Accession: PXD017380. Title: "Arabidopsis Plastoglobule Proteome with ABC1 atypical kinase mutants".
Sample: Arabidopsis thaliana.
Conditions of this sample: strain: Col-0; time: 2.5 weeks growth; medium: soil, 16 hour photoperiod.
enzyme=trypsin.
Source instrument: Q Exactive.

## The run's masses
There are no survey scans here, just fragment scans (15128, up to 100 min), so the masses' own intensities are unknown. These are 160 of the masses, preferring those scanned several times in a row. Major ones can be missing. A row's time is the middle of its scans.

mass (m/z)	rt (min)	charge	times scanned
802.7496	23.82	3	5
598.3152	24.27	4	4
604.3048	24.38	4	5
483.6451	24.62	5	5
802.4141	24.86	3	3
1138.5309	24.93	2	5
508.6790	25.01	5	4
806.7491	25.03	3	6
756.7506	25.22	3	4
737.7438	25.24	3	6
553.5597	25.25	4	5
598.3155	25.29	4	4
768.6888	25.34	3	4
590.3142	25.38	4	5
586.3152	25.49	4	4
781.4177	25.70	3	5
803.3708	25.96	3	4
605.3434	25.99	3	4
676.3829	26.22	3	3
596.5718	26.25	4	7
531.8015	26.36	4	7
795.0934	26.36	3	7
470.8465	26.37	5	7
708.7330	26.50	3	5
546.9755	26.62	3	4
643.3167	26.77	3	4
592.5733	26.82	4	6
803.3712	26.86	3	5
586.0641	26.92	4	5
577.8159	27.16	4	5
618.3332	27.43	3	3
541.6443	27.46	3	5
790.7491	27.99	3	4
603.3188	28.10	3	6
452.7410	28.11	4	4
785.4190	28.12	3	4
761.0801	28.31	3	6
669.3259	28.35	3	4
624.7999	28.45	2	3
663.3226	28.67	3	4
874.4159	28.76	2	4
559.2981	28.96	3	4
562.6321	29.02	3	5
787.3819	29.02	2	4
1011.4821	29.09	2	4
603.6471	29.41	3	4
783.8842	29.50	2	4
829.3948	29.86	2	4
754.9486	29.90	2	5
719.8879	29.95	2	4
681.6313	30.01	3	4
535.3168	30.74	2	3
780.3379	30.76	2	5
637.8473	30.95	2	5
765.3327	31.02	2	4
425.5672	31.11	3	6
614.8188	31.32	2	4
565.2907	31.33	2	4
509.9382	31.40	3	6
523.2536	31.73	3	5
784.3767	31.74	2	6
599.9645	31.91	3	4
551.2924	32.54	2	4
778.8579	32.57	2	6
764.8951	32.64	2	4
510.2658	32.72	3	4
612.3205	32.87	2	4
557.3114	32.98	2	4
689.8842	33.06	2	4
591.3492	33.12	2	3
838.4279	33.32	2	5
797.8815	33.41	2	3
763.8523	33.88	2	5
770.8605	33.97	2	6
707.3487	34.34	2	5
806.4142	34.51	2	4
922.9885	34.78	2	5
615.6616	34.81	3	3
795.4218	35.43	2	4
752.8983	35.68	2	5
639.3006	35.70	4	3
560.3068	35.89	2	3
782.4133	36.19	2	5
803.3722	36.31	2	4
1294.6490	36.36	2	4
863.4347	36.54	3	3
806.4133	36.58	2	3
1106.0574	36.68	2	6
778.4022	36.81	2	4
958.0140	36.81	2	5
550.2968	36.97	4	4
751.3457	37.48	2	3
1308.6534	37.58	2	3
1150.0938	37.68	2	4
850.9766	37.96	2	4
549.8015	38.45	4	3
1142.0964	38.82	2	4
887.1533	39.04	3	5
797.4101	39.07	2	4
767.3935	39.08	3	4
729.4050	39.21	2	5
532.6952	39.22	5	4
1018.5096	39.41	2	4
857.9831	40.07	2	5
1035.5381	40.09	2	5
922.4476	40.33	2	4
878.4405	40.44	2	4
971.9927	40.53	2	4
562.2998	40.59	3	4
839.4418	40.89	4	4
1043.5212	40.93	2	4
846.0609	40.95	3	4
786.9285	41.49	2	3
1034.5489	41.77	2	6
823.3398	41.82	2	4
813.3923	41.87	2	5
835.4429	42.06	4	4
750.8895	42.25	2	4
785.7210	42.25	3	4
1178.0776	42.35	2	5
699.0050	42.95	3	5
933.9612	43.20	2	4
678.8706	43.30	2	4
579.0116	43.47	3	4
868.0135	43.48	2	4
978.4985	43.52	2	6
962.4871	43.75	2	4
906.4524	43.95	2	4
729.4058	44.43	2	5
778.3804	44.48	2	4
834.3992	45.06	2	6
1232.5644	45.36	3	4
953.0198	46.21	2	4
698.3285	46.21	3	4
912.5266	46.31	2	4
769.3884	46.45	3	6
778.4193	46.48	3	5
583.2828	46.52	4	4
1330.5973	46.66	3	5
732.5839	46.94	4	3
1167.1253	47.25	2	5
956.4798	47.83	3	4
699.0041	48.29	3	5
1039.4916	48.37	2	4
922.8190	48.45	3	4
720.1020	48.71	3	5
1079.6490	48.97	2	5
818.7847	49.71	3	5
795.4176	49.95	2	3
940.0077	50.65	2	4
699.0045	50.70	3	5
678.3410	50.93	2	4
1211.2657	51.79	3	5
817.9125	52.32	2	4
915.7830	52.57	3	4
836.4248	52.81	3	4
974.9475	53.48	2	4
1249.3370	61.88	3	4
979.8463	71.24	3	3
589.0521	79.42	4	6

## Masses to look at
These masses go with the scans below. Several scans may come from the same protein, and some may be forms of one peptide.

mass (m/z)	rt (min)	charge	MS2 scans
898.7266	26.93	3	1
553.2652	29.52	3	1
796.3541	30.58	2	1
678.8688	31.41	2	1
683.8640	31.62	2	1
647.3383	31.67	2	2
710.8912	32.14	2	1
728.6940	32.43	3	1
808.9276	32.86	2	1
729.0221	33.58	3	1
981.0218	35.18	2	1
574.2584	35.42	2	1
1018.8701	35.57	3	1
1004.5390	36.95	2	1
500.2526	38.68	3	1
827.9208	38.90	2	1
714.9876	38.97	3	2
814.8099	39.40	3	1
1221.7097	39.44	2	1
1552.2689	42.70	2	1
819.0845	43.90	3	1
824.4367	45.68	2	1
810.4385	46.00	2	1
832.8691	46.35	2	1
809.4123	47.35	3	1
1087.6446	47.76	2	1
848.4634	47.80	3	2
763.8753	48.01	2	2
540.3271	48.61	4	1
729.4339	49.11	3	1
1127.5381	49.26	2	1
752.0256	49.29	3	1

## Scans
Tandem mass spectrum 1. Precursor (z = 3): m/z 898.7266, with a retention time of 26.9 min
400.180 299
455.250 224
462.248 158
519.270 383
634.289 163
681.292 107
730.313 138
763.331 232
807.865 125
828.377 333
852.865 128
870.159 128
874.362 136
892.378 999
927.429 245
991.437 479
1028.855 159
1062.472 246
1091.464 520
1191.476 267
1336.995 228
Fragment ions: 400.180 (b4), 634.289 (y6), 763.331 (y7), 828.377 (y8-CH4SO), 874.362 (y8-H2O), 892.378 (y8), 991.437 (y9), 1062.472 (y10), 1091.464 (y20(2+))
Putative peptide: AAQELSETKEDGEDEAVEEDGPAM[Oxidation]K
Assignment confidence: strong

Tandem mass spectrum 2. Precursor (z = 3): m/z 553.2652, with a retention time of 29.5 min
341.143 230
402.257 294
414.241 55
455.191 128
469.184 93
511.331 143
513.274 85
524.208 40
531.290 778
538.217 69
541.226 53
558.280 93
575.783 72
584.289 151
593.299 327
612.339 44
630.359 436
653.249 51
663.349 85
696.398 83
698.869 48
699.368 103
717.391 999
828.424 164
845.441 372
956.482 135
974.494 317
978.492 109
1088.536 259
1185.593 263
Fragment ions: 341.143 (b3-H2O), 455.191 (b4-H2O), 513.274 (y4-H2O), 531.290 (y4), 584.289 (y10-H2O(2+)), 593.299 (y10(2+)), 630.359 (y5), 717.391 (y6), 828.424 (y7-NH3), 956.482 (y8-H2O), 974.494 (y8), 1088.536 (y9), 1185.593 (y10)
Putative peptide: [Acetyl]-TQSNPNEQSVELNR
Assignment confidence: very strong

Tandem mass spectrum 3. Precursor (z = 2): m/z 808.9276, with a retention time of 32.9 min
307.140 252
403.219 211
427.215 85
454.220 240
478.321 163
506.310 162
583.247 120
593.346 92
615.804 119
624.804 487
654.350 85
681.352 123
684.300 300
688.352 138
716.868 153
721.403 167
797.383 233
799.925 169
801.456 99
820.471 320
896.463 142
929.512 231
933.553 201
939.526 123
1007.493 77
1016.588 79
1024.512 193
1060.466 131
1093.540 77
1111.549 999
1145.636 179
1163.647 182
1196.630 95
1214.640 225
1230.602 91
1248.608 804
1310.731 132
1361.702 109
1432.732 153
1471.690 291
Fragment ions: 307.140 (y2), 454.220 (y3), 506.310 (b5), 583.247 (y4), 593.346 (b6), 615.804 (y10-H2O(2+)), 624.804 (y10(2+)), 681.352 (y11(2+)), 684.300 (y5), 716.868 (y12(2+)), 721.403 (b7), 797.383 (y6), 799.925 (precursor-H2O(2+)), 820.471 (b8), 896.463 (y7), 933.553 (b9), 1007.493 (y8-NH3), 1016.588 (b10-H2O), 1024.512 (y8), 1093.540 (y9-H2O), 1111.549 (y9), 1145.636 (b11-H2O), 1163.647 (b11), 1230.602 (y10-H2O), 1248.608 (y10), 1310.731 (b12), 1361.702 (y11), 1432.732 (y12)
Putative peptide: AIALHSQVITEFC[Carbamidomethyl]K
Assignment confidence: very strong

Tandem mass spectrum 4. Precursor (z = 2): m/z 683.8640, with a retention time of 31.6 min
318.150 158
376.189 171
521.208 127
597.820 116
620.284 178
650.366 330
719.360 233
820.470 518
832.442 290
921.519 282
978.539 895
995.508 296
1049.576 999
Fragment ions: 318.150 (b3), 650.366 (y5), 820.470 (y7), 921.519 (y8), 978.539 (y9), 1049.576 (y10)
Putative peptide: VAM[Oxidation]AGTGIYQLAR
Assignment confidence: strong

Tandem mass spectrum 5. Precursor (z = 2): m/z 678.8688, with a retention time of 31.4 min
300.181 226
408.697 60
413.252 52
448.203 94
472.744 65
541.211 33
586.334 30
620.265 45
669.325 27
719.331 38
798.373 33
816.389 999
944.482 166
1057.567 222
Fragment ions: 408.697 (y8(2+)), 413.252 (b3), 472.744 (y9(2+)), 620.265 (y6), 719.331 (y7), 798.373 (y8-H2O), 816.389 (y8), 944.482 (y9), 1057.567 (y10)
Putative peptide: WLLKPVGDGDTR
Assignment confidence: strong

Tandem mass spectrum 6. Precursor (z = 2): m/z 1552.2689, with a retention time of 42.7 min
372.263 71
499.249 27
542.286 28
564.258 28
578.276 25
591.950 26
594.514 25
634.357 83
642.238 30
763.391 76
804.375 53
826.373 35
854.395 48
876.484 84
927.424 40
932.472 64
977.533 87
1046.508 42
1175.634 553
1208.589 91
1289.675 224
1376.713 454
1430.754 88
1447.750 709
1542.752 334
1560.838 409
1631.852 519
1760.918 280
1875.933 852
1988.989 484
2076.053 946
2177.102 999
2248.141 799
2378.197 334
Fragment ions: 372.263 (y3), 542.286 (internal-PTTLE), 578.276 (b5), 634.357 (y5), 763.391 (y6), 854.395 (b7), 876.484 (y7), 977.533 (y8), 1175.634 (y10), 1208.589 (b11-H2O), 1289.675 (y11), 1376.713 (y12), 1447.750 (y13), 1542.752 (precursor-NH3(2+)), 1560.838 (y14), 1631.852 (y15), 1760.918 (y16), 1875.933 (y17), 2076.053 (y19), 2177.102 (y20), 2248.141 (y21)
Putative peptide: VLYDSFEATSLDEALASNPTTLEFDKPK picked at isotope +2
Assignment confidence: very strong

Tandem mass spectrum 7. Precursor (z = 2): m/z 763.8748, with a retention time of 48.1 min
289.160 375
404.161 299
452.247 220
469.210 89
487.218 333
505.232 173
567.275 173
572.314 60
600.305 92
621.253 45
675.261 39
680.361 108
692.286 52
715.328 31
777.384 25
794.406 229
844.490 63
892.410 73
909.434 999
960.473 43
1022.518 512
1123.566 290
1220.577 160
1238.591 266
Fragment ions: 289.160 (b2), 452.247 (y4), 487.218 (b4-H2O), 505.232 (b4), 567.275 (y5), 600.305 (b5-H2O), 680.361 (y6), 715.328 (b6-H2O), 777.384 (y7-NH3), 794.406 (y7), 892.410 (y8-NH3), 909.434 (y8), 960.473 (b8), 1022.518 (y9), 1123.566 (y10), 1220.577 (y11-H2O), 1238.591 (y11)
Putative peptide: [Formyl]-LFDTIDNLDYAAK
Assignment confidence: strong

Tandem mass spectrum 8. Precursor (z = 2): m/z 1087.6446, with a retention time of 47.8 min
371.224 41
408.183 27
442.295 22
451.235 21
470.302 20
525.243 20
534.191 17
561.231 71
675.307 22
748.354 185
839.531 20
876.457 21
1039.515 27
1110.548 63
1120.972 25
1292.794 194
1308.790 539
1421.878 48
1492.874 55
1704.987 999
Fragment ions: 371.224 (b4), 470.302 (b5), 839.531 (y7), 1308.790 (y12), 1421.878 (y13), 1704.987 (y16)
Putative peptide: IVTGVPDAIP[Oxidation]VIGSPLVELLR
Assignment confidence: very weak

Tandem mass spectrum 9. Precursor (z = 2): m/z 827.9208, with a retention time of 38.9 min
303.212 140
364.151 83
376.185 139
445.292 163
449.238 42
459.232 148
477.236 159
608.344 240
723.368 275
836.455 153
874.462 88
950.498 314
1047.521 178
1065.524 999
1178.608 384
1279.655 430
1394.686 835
Fragment ions: 364.151 (internal-FDT), 376.185 (b3), 449.238 (a4), 477.236 (b4), 608.344 (y5), 723.368 (y6), 836.455 (y7), 950.498 (y8), 1047.521 (y9-H2O), 1065.524 (y9), 1178.608 (y10), 1279.655 (y11), 1394.686 (y12)
Putative peptide: LFDTIDNLDYAAK[Formyl]K
Assignment confidence: strong

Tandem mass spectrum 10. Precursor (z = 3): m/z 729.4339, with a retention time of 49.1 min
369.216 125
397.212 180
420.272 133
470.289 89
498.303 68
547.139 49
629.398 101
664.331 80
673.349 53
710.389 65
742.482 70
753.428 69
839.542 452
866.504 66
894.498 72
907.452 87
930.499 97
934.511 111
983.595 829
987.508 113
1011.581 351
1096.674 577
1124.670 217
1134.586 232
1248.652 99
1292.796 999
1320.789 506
Fragment ions: 397.212 (internal-PDAI), 420.272 (y7(2+)), 629.398 (y5), 742.482 (y6), 753.428 (b8), 839.542 (y7), 866.504 (b9), 1011.581 (y9), 1124.670 (y10), 1320.789 (y12)
Putative peptide: IVTGVPDAIPVIGS[Formyl]PLVELLR
Assignment confidence: very weak
Other candidates: [Formyl]-IVTGVPDAIPVIGSPLVELLR, very weak
The peaks do not settle the modification site.

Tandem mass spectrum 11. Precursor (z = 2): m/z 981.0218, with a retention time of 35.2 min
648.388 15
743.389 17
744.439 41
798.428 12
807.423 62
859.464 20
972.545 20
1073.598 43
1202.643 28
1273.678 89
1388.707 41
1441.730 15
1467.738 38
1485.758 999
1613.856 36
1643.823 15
Fragment ions: 743.389 (y14(2+)), 744.439 (y7), 798.428 (y15-H2O(2+)), 807.423 (y15(2+)), 859.464 (y8), 972.545 (y9), 1073.598 (y10), 1202.643 (y11), 1273.678 (y12), 1388.707 (y13), 1467.738 (y14-H2O), 1485.758 (y14), 1613.856 (y15)
Putative peptide: YALKPDAETLDIVNTAAR
Assignment confidence: very strong

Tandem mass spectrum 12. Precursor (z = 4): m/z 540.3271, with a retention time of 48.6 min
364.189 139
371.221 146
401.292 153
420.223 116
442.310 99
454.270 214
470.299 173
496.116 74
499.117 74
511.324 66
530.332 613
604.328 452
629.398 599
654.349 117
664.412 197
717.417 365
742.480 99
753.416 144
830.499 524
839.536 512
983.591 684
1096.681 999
Fragment ions: 401.292 (y3), 454.270 (internal-PVIGS), 470.299 (b5), 530.332 (y4), 629.398 (y5), 742.480 (y6), 753.416 (b8), 839.536 (y7), 983.591 (y9), 1096.681 (y10)
Putative peptide: IVTGVPDAIPVIGSPLVELLR
Assignment confidence: strong

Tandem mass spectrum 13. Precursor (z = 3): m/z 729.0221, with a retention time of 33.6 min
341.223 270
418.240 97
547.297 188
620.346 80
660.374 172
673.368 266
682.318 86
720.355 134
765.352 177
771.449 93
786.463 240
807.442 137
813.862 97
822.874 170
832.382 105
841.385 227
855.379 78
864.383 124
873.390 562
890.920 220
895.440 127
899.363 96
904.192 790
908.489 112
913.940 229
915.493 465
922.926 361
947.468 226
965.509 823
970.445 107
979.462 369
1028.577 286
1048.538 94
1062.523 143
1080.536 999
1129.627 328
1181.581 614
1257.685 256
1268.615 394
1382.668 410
Fragment ions: 341.223 (b3), 418.240 (y3), 660.374 (y5), 765.352 (y13(2+)), 807.442 (y6), 813.862 (y14-H2O(2+)), 822.874 (y14(2+)), 841.385 (y15-CH4SO(2+)), 864.383 (y15-H2O(2+)), 873.390 (y15(2+)), 890.920 (y16-CH4SO(2+)), 908.489 (y7), 922.926 (y16(2+)), 947.468 (y17-CH4SO(2+)), 965.509 (y8), 979.462 (y17(2+)), 1062.523 (y9-H2O), 1080.536 (y9), 1181.581 (y10), 1268.615 (y11), 1382.668 (y12)
Putative peptide: NLLVTDM[Oxidation]NSTN[Deamidated]GTFIEDKR
Assignment confidence: very strong

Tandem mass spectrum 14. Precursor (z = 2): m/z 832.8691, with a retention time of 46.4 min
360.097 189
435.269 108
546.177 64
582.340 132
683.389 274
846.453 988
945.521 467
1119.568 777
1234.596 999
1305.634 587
Fragment ions: 546.177 (b5), 1119.568 (y10), 1234.596 (y11), 1305.634 (y12)
Putative peptide: [Acetyl]-MADADPSSGEQIVM[Oxidation]R
Assignment confidence: weak
Other candidates: [Acetyl]-M[Oxidation]ADADPSSGEQIVMR, very weak
The peaks do not settle the modification site.

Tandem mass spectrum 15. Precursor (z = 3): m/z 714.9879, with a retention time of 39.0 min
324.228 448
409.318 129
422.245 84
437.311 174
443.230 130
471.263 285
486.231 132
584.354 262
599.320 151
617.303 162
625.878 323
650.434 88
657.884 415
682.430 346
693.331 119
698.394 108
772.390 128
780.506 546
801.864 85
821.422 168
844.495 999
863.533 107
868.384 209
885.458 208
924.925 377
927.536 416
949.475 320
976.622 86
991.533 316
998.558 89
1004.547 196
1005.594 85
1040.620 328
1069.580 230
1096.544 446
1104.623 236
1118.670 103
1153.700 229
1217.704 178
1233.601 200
Fragment ions: 617.303 (y9(2+)), 801.864 (y12-H2O(2+)), 821.422 (y6), 868.384 (y13(2+)), 924.925 (y14(2+)), 949.475 (y7), 1096.544 (y8), 1233.601 (y9)
Putative peptide: FM[Oxidation]LDEEEHFQEQLFER
Assignment confidence: strong

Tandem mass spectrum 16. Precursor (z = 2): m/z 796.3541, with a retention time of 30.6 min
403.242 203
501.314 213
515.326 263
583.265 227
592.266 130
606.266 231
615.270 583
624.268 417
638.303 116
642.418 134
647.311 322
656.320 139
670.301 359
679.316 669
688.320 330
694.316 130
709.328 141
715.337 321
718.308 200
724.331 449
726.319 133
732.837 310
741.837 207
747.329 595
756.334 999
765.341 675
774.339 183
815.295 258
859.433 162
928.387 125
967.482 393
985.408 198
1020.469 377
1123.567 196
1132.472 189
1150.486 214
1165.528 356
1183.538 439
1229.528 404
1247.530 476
Fragment ions: no ion series assigned
Putative peptide: no peptide assigned

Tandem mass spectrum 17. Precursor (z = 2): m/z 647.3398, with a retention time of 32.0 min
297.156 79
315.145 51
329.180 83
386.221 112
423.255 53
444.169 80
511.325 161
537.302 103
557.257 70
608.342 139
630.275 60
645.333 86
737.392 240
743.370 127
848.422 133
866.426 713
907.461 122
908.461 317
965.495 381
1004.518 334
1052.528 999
Fragment ions: 329.180 (b4), 423.255 (y3), 444.169 (internal-EEAN), 537.302 (y4), 608.342 (y5), 737.392 (y6), 848.422 (y7-H2O), 866.426 (y7), 965.495 (y8), 1052.528 (y9)
Putative peptide: AGISVEEANIYK
Assignment confidence: very strong

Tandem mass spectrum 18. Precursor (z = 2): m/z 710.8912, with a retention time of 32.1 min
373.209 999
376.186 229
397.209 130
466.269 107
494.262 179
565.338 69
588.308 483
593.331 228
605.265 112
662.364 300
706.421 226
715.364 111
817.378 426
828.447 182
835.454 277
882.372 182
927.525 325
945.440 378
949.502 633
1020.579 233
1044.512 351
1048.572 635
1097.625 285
Fragment ions: 373.209 (y3), 397.209 (internal-PEGI), 466.269 (a5), 494.262 (b5), 565.338 (a6), 593.331 (b6), 662.364 (y12(2+)), 706.421 (b7), 715.364 (y6), 828.447 (y7), 835.454 (b8), 927.525 (y8), 949.502 (b9), 1020.579 (a10), 1048.572 (b10), 1097.625 (y10)
Putative peptide: PPEGIVIENVPEK
Assignment confidence: very strong

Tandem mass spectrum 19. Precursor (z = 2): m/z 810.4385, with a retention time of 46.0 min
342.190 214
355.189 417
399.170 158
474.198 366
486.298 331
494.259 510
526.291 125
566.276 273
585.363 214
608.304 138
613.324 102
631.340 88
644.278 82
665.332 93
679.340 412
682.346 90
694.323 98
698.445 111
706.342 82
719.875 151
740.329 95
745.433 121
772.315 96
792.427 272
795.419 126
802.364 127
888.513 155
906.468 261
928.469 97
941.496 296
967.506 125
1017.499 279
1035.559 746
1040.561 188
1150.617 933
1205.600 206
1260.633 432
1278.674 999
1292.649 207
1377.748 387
Fragment ions: 486.298 (y4), 585.363 (y5), 698.445 (y6), 888.513 (y7), 1017.499 (b8-H2O), 1150.617 (y9), 1278.674 (y10), 1377.748 (y11)
Putative peptide: ELVQDFW[Trp->Kynurenin]LVIEPK
Assignment confidence: strong

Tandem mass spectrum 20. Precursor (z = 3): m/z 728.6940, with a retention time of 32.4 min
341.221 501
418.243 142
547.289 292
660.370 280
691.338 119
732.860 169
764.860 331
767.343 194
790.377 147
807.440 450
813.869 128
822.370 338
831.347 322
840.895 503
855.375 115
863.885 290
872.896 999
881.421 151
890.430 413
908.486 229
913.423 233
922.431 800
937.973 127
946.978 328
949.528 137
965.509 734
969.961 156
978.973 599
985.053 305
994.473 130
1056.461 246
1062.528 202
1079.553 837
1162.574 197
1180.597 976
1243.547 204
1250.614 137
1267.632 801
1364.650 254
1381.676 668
Against scan 13, this peptide measures about 0.98 Da lighter. Shared peaks include that scan's b3, y3, y5, y6, y7 and y8. Moved by the same mass, divided by the ion's charge: that scan's y9 to 1079.553, y10 to 1180.597, y11 to 1267.632, y12 to 1381.676, y13(2+) to 764.860.
Fragment ions: 341.221 (b3), 418.243 (y3), 547.289 (y4), 660.370 (y5), 691.338 (y12(2+)), 732.860 (y13-CH4SO(2+)), 764.860 (y13(2+)), 790.377 (y14-CH4SO(2+)), 807.440 (y6), 822.370 (y14(2+)), 840.895 (y15-CH4SO(2+)), 863.885 (y15-H2O(2+)), 872.896 (y15(2+)), 890.430 (y16-CH4SO(2+)), 908.486 (y7), 913.423 (y16-H2O(2+)), 922.431 (y16(2+)), 946.978 (y17-CH4SO(2+)), 965.509 (y8), 969.961 (y17-H2O(2+)), 978.973 (y17(2+)), 1062.528 (y9-NH3), 1079.553 (y9), 1180.597 (y10), 1250.614 (y11-NH3), 1267.632 (y11), 1364.650 (y12-NH3), 1381.676 (y12)
Putative peptide: NLLVTDM[Oxidation]NSTNGTFIEDKR
Assignment confidence: very strong

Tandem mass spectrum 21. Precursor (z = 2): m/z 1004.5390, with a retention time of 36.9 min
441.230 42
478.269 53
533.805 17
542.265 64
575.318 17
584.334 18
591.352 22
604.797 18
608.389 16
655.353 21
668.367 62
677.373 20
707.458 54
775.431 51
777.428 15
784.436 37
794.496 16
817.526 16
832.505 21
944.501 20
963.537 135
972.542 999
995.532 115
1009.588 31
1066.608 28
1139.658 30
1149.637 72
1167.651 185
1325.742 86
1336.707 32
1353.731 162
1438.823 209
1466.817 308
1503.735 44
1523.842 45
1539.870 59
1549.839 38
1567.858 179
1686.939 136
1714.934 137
Fragment ions: 478.269 (y4-CH4SO), 533.805 (b11(2+)), 542.265 (y4), 575.318 (b12-H2O(2+)), 584.334 (b12(2+)), 591.352 (y5-CH4SO), 608.389 (b6), 655.353 (y5), 668.367 (b13-H2O(2+)), 677.373 (b13(2+)), 707.458 (b7), 775.431 (b15-H2O(2+)), 777.428 (y6-CH4SO), 784.436 (b15(2+)), 794.496 (b8), 972.542 (precursor-CH4SO(2+)), 995.532 (precursor-H2O(2+)), 1009.588 (b10), 1066.608 (b11), 1139.658 (a12), 1149.637 (b12-H2O), 1167.651 (b12), 1325.742 (a13), 1336.707 (b13-NH3), 1353.731 (b13), 1438.823 (a14), 1466.817 (b14), 1539.870 (a15), 1549.839 (b15-H2O), 1567.858 (b15), 1686.939 (a16), 1714.934 (b16)
Putative peptide: RPAVALVSTNGTWITFM[Oxidation]K
Assignment confidence: very strong

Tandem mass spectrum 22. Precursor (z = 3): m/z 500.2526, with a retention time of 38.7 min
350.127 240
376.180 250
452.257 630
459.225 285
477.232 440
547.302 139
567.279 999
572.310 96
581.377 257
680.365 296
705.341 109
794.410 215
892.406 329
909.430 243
Compared with scan 7, this peptide measures about 28.00 Da lighter. Shared peaks include scan 7's y4, y5, y6, y7 and y8. Shifted by that mass: that scan's b4 to 477.232.
Fragment ions: 376.180 (b3), 452.257 (y4), 459.225 (b4-H2O), 477.232 (b4), 567.279 (y5), 572.310 (b5-H2O), 680.365 (y6), 705.341 (b6), 794.410 (y7), 892.406 (y8-NH3), 909.430 (y8)
Putative peptide: LFDTIDNLDYAAK
Assignment confidence: very strong

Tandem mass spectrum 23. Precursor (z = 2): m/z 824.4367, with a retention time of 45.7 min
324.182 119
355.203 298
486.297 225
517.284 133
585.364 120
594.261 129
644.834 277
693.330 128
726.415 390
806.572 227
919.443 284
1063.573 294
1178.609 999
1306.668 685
Fragment ions: 355.203 (y3-H2O), 486.297 (y4), 585.364 (y5), 644.834 (y10-H2O(2+)), 1063.573 (y8), 1178.609 (y9), 1306.668 (y10)
Putative peptide: ELVQDFW[Dioxidation]LVIEPK
Assignment confidence: weak

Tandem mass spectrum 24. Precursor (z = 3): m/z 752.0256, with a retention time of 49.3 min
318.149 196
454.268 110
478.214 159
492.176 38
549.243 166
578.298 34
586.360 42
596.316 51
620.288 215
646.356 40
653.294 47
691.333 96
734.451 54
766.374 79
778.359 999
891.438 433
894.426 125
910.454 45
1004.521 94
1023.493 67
Fragment ions: 318.149 (b3-H2O), 478.214 (y4), 492.176 (internal-DFDN), 549.243 (y5), 578.298 (b5-H2O), 596.316 (b5), 620.288 (y6), 691.333 (y7), 778.359 (y8), 891.438 (y9), 894.426 (y16-H2O(2+)), 1004.521 (y10)
Putative peptide: STFLFYDFDNLISAAASEDK
Assignment confidence: strong

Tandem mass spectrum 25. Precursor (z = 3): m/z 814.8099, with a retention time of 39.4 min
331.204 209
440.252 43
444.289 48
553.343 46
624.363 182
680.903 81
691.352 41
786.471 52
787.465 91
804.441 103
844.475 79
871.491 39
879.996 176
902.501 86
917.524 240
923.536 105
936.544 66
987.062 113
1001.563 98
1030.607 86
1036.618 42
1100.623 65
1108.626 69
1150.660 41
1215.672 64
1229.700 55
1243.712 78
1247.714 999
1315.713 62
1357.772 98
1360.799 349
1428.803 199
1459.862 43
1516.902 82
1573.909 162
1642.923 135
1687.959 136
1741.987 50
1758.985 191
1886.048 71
Fragment ions: 444.289 (y4), 553.343 (b6-H2O), 624.363 (y11(2+)), 680.903 (y12(2+)), 691.352 (internal-PNIHQT), 786.471 (y7), 787.465 (y15(2+)), 844.475 (y16(2+)), 871.491 (y17-NH3(2+)), 879.996 (y17(2+)), 923.536 (y8), 936.544 (y18(2+)), 987.062 (y19(2+)), 1036.618 (y9), 1108.626 (y22(2+)), 1150.660 (y10), 1229.700 (y11-H2O), 1247.714 (y11), 1360.799 (y12), 1459.862 (y13), 1516.902 (y14), 1573.909 (y15), 1687.959 (y16), 1741.987 (y17-NH3), 1758.985 (y17), 1886.048 (b19)
Putative peptide: LLGSVTIANGGVLPNIHQTLLPSK
Assignment confidence: very strong

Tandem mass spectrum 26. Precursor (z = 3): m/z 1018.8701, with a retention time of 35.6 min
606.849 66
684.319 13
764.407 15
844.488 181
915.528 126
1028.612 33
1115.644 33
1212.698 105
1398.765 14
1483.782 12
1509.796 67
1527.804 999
Fragment ions: 1509.796 (b14-H2O), 1527.804 (b14)
Putative peptide: IFTMFTILSMASLALPGMSGFIAEFIVF
Assignment confidence: very weak

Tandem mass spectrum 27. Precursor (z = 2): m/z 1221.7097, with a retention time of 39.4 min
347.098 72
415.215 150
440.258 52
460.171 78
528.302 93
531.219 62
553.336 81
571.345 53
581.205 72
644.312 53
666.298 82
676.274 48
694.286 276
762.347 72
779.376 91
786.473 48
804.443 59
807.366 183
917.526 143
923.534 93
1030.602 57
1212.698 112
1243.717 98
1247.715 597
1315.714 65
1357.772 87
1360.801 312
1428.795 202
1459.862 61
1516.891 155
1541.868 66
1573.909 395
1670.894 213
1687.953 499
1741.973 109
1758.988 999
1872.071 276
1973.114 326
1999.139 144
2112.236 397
The same neutral mass as scan 25, at another charge and at about the same time. Shared peaks include that scan's y8, y11, y12, y13, y14, y15, y16 and y17.
Fragment ions: 553.336 (b6-H2O), 571.345 (b6), 786.473 (y7), 923.534 (y8), 1212.698 (precursor-H2O(2+)), 1247.715 (y11), 1360.801 (y12), 1459.862 (y13), 1516.891 (y14), 1573.909 (y15), 1687.953 (y16), 1741.973 (y17-NH3), 1758.988 (y17), 1872.071 (y18), 1973.114 (y19), 1999.139 (b20), 2112.236 (b21)
Putative peptide: LLGSVTIANGGVLPNIHQTLLPSK
Assignment confidence: very strong

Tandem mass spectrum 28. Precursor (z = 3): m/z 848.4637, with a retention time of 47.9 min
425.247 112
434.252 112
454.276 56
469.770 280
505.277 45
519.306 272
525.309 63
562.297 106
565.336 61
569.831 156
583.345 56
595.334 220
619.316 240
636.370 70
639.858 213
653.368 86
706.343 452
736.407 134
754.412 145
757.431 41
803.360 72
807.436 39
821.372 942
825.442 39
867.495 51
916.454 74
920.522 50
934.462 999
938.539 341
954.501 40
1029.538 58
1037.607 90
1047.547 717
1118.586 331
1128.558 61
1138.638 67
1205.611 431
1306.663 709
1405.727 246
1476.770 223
Fragment ions: 505.277 (y4), 562.297 (y5), 565.336 (b6-H2O), 583.345 (b6), 619.316 (y6), 636.370 (b7-H2O), 706.343 (y7), 803.360 (y8-H2O), 821.372 (y8), 916.454 (y9-H2O), 934.462 (y9), 1029.538 (y10-H2O), 1047.547 (y10), 1118.586 (y11), 1138.638 (b13), 1205.611 (y12), 1306.663 (y13), 1405.727 (y14), 1476.770 (y15)
Putative peptide: SIPTAIAAGATLAVTSALIDSGGQTTR
Assignment confidence: very strong

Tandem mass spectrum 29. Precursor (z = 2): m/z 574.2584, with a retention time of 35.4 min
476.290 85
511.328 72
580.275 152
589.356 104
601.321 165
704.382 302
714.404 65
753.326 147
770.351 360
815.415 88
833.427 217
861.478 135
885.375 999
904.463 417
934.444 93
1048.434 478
Fragment ions: 580.275 (y4), 753.326 (y5-NH3), 770.351 (y5), 885.375 (y6), 1048.434 (y7)
Putative peptide: VYDW[Trp->Kynurenin]FEER
Assignment confidence: strong

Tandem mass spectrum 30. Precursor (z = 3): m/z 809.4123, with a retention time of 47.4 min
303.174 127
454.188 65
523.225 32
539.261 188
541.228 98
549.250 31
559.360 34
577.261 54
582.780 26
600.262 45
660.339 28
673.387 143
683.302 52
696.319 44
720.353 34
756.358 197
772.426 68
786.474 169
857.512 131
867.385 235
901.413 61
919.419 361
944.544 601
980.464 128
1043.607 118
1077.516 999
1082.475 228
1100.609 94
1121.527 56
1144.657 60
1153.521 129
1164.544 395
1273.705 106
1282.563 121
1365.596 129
Fragment ions: 454.188 (b5-NH3), 577.261 (b10(2+)), 600.262 (b6), 673.387 (y6), 683.302 (b12-H2O(2+)), 756.358 (b7), 786.474 (y7), 857.512 (y8), 901.413 (b8-H2O), 919.419 (b8), 944.544 (y9), 1043.607 (y10), 1082.475 (b9), 1144.657 (y11), 1153.521 (b10), 1273.705 (y12), 1282.563 (b11), 1365.596 (b12-H2O)
Putative peptide: SPSQAEK[Formyl]YYAETVSALNEVLAK
Assignment confidence: very weak
Other candidates: [Formyl]-SPSQAEKYYAETVSALNEVLAK, very weak; S[Formyl]PSQAEKYYAETVSALNEVLAK, very weak; SPS[Formyl]QAEKYYAETVSALNEVLAK, very weak
The peaks do not settle the modification site.

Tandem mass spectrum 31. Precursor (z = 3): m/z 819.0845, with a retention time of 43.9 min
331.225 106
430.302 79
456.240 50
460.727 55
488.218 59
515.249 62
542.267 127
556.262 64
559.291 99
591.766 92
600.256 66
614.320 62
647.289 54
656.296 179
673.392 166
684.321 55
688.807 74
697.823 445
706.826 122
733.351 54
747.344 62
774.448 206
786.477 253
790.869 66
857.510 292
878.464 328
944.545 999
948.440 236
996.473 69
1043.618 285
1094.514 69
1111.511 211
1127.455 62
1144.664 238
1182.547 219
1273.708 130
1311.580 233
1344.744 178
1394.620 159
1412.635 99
Fragment ions: 430.302 (y4), 556.262 (b9(2+)), 591.766 (b10(2+)), 600.256 (b6), 647.289 (b11-H2O(2+)), 656.296 (b11(2+)), 673.392 (y6), 697.823 (b12-H2O(2+)), 706.826 (b12(2+)), 747.344 (b13-H2O(2+)), 786.477 (y7), 790.869 (b14-H2O(2+)), 857.510 (y8), 944.545 (y9), 948.440 (b8), 1043.618 (y10), 1111.511 (b9), 1144.664 (y11), 1182.547 (b10), 1273.708 (y12), 1311.580 (b11), 1344.744 (y13), 1394.620 (b12-H2O), 1412.635 (b12)
Putative peptide: SPSQAEK[Carbamidomethyl]YYAETVSALNEVLAK
Assignment confidence: moderate

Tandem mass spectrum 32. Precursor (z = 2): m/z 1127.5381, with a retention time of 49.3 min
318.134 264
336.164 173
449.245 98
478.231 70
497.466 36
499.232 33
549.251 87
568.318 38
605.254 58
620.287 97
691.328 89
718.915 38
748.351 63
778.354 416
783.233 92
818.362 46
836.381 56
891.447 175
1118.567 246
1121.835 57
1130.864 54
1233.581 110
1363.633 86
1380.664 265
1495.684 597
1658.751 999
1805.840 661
The same neutral mass as scan 24, at another charge and at about the same time. Shared peaks include that scan's y5, y6, y7, y8 and y9.
Fragment ions: 449.245 (b4), 549.251 (y5), 620.287 (y6), 691.328 (y7), 748.351 (y14(2+)), 778.354 (y8), 891.447 (y9), 1118.567 (y11), 1233.581 (y12), 1363.633 (b11), 1380.664 (y13), 1495.684 (y14), 1658.751 (y15), 1805.840 (y16)
Putative peptide: STFLFYDFDNLISAAASEDK
Assignment confidence: very strong

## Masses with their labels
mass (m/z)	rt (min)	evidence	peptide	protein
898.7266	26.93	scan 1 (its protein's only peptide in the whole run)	AAQELSETKEDGEDEAVEEDGPAM[Oxidation]K	Coiled-coil domain-containing protein 12 (A0A384KZN9) (rests on one peptide)
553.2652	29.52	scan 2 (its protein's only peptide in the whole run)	[Acetyl]-TQSNPNEQSVELNR	psbL (rests on one peptide)
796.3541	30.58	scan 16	unknown	-
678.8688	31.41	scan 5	WLLKPVGDGDTR	hypothetical protein (A0A7G2EBX1)
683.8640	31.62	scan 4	VAM[Oxidation]AGTGIYQLAR	MPC4
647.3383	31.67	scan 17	AGISVEEANIYK	Elongation factor P (EF-P) family protein (A0A654F590)
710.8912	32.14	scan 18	PPEGIVIENVPEK	APXT
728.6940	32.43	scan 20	NLLVTDM[Oxidation]NSTNGTFIEDKR	hypothetical protein (A0A7G2EBX1)
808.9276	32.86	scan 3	AIALHSQVITEFC[Carbamidomethyl]K	PGR5
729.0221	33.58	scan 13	NLLVTDM[Oxidation]NSTN[Deamidated]GTFIEDKR	hypothetical protein (A0A7G2EBX1)
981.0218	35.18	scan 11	YALKPDAETLDIVNTAAR	hypothetical protein (A0A384KJY5)
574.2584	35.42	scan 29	VYDW[Trp->Kynurenin]FEER	petB
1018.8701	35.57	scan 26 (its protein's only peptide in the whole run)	IFTMFTILSMASLALPGMSGFIAEFIVF (only a guess)	ndhD, if the peptide is right (rests on one peptide)
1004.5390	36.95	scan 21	RPAVALVSTNGTWITFM[Oxidation]K	YCF54
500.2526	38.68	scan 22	LFDTIDNLDYAAK	PSBQ1
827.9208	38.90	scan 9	LFDTIDNLDYAAK[Formyl]K	PSBQ1
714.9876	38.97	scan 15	FM[Oxidation]LDEEEHFQEQLFER	YCF54
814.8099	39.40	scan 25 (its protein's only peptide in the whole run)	LLGSVTIANGGVLPNIHQTLLPSK	At1g08880 (or a close relative) (rests on one peptide)
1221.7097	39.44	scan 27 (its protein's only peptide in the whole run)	LLGSVTIANGGVLPNIHQTLLPSK	At1g08880 (or a close relative) (rests on one peptide)
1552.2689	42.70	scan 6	VLYDSFEATSLDEALASNPTTLEFDKPK picked at isotope +2	YCF54
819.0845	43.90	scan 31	SPSQAEK[Carbamidomethyl]YYAETVSALNEVLAK (uncertain)	PSBQ1, if the peptide is right
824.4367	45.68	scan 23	ELVQDFW[Dioxidation]LVIEPK (only a guess)	YCF54, if the peptide is right
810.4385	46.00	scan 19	ELVQDFW[Trp->Kynurenin]LVIEPK	YCF54
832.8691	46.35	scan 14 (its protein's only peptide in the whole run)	[Acetyl]-MADADPSSGEQIVM[Oxidation]R (uncertain)	Myb-like domain-containing protein (A0A178VNY4), if the peptide is right (rests on one peptide)
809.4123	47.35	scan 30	SPSQAEK[Formyl]YYAETVSALNEVLAK (site uncertain)	PSBQ1
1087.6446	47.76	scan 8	IVTGVPDAIP[Oxidation]VIGSPLVELLR (only a guess)	petB, if the peptide is right
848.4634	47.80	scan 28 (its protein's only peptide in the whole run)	SIPTAIAAGATLAVTSALIDSGGQTTR	OEP163 (rests on one peptide)
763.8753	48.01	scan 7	[Formyl]-LFDTIDNLDYAAK	PSBQ1
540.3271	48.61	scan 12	IVTGVPDAIPVIGSPLVELLR	petB
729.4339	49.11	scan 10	IVTGVPDAIPVIGS[Formyl]PLVELLR (only a guess)	petB, if the peptide is right
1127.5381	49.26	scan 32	STFLFYDFDNLISAAASEDK	PNSL3
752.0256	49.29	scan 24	STFLFYDFDNLISAAASEDK	PNSL3

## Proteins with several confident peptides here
- Scans 5, 13 and 20: 2 peptides of hypothetical protein (AT9943_LOCUS7317, A0A7G2EBX1). These scans cover residues 718-729 and 779-797 of its 840 residues.
- Scans 6, 15, 19 and 21: 4 peptides of Protein YCF54, chloroplastic (YCF54, Q9LVM3). These scans cover residues 85-100, 108-120, 134-151 and 157-184 of its 211 residues. Scan 23 may belong here too.
- Scans 7, 9, 22 and 30: 3 peptides of Oxygen-evolving enhancer protein 3-1, chloroplastic (PSBQ1, Q9XFT3). These scans cover residues 186-199 and 201-222 of its 224 residues. Scan 31 may belong here too.
- Scans 12 and 29: 2 peptides of Cytochrome b6 (petB, P56773). These scans cover residues 4-11 and 150-170 of its 215 residues. Scans 8 and 10 may belong here too.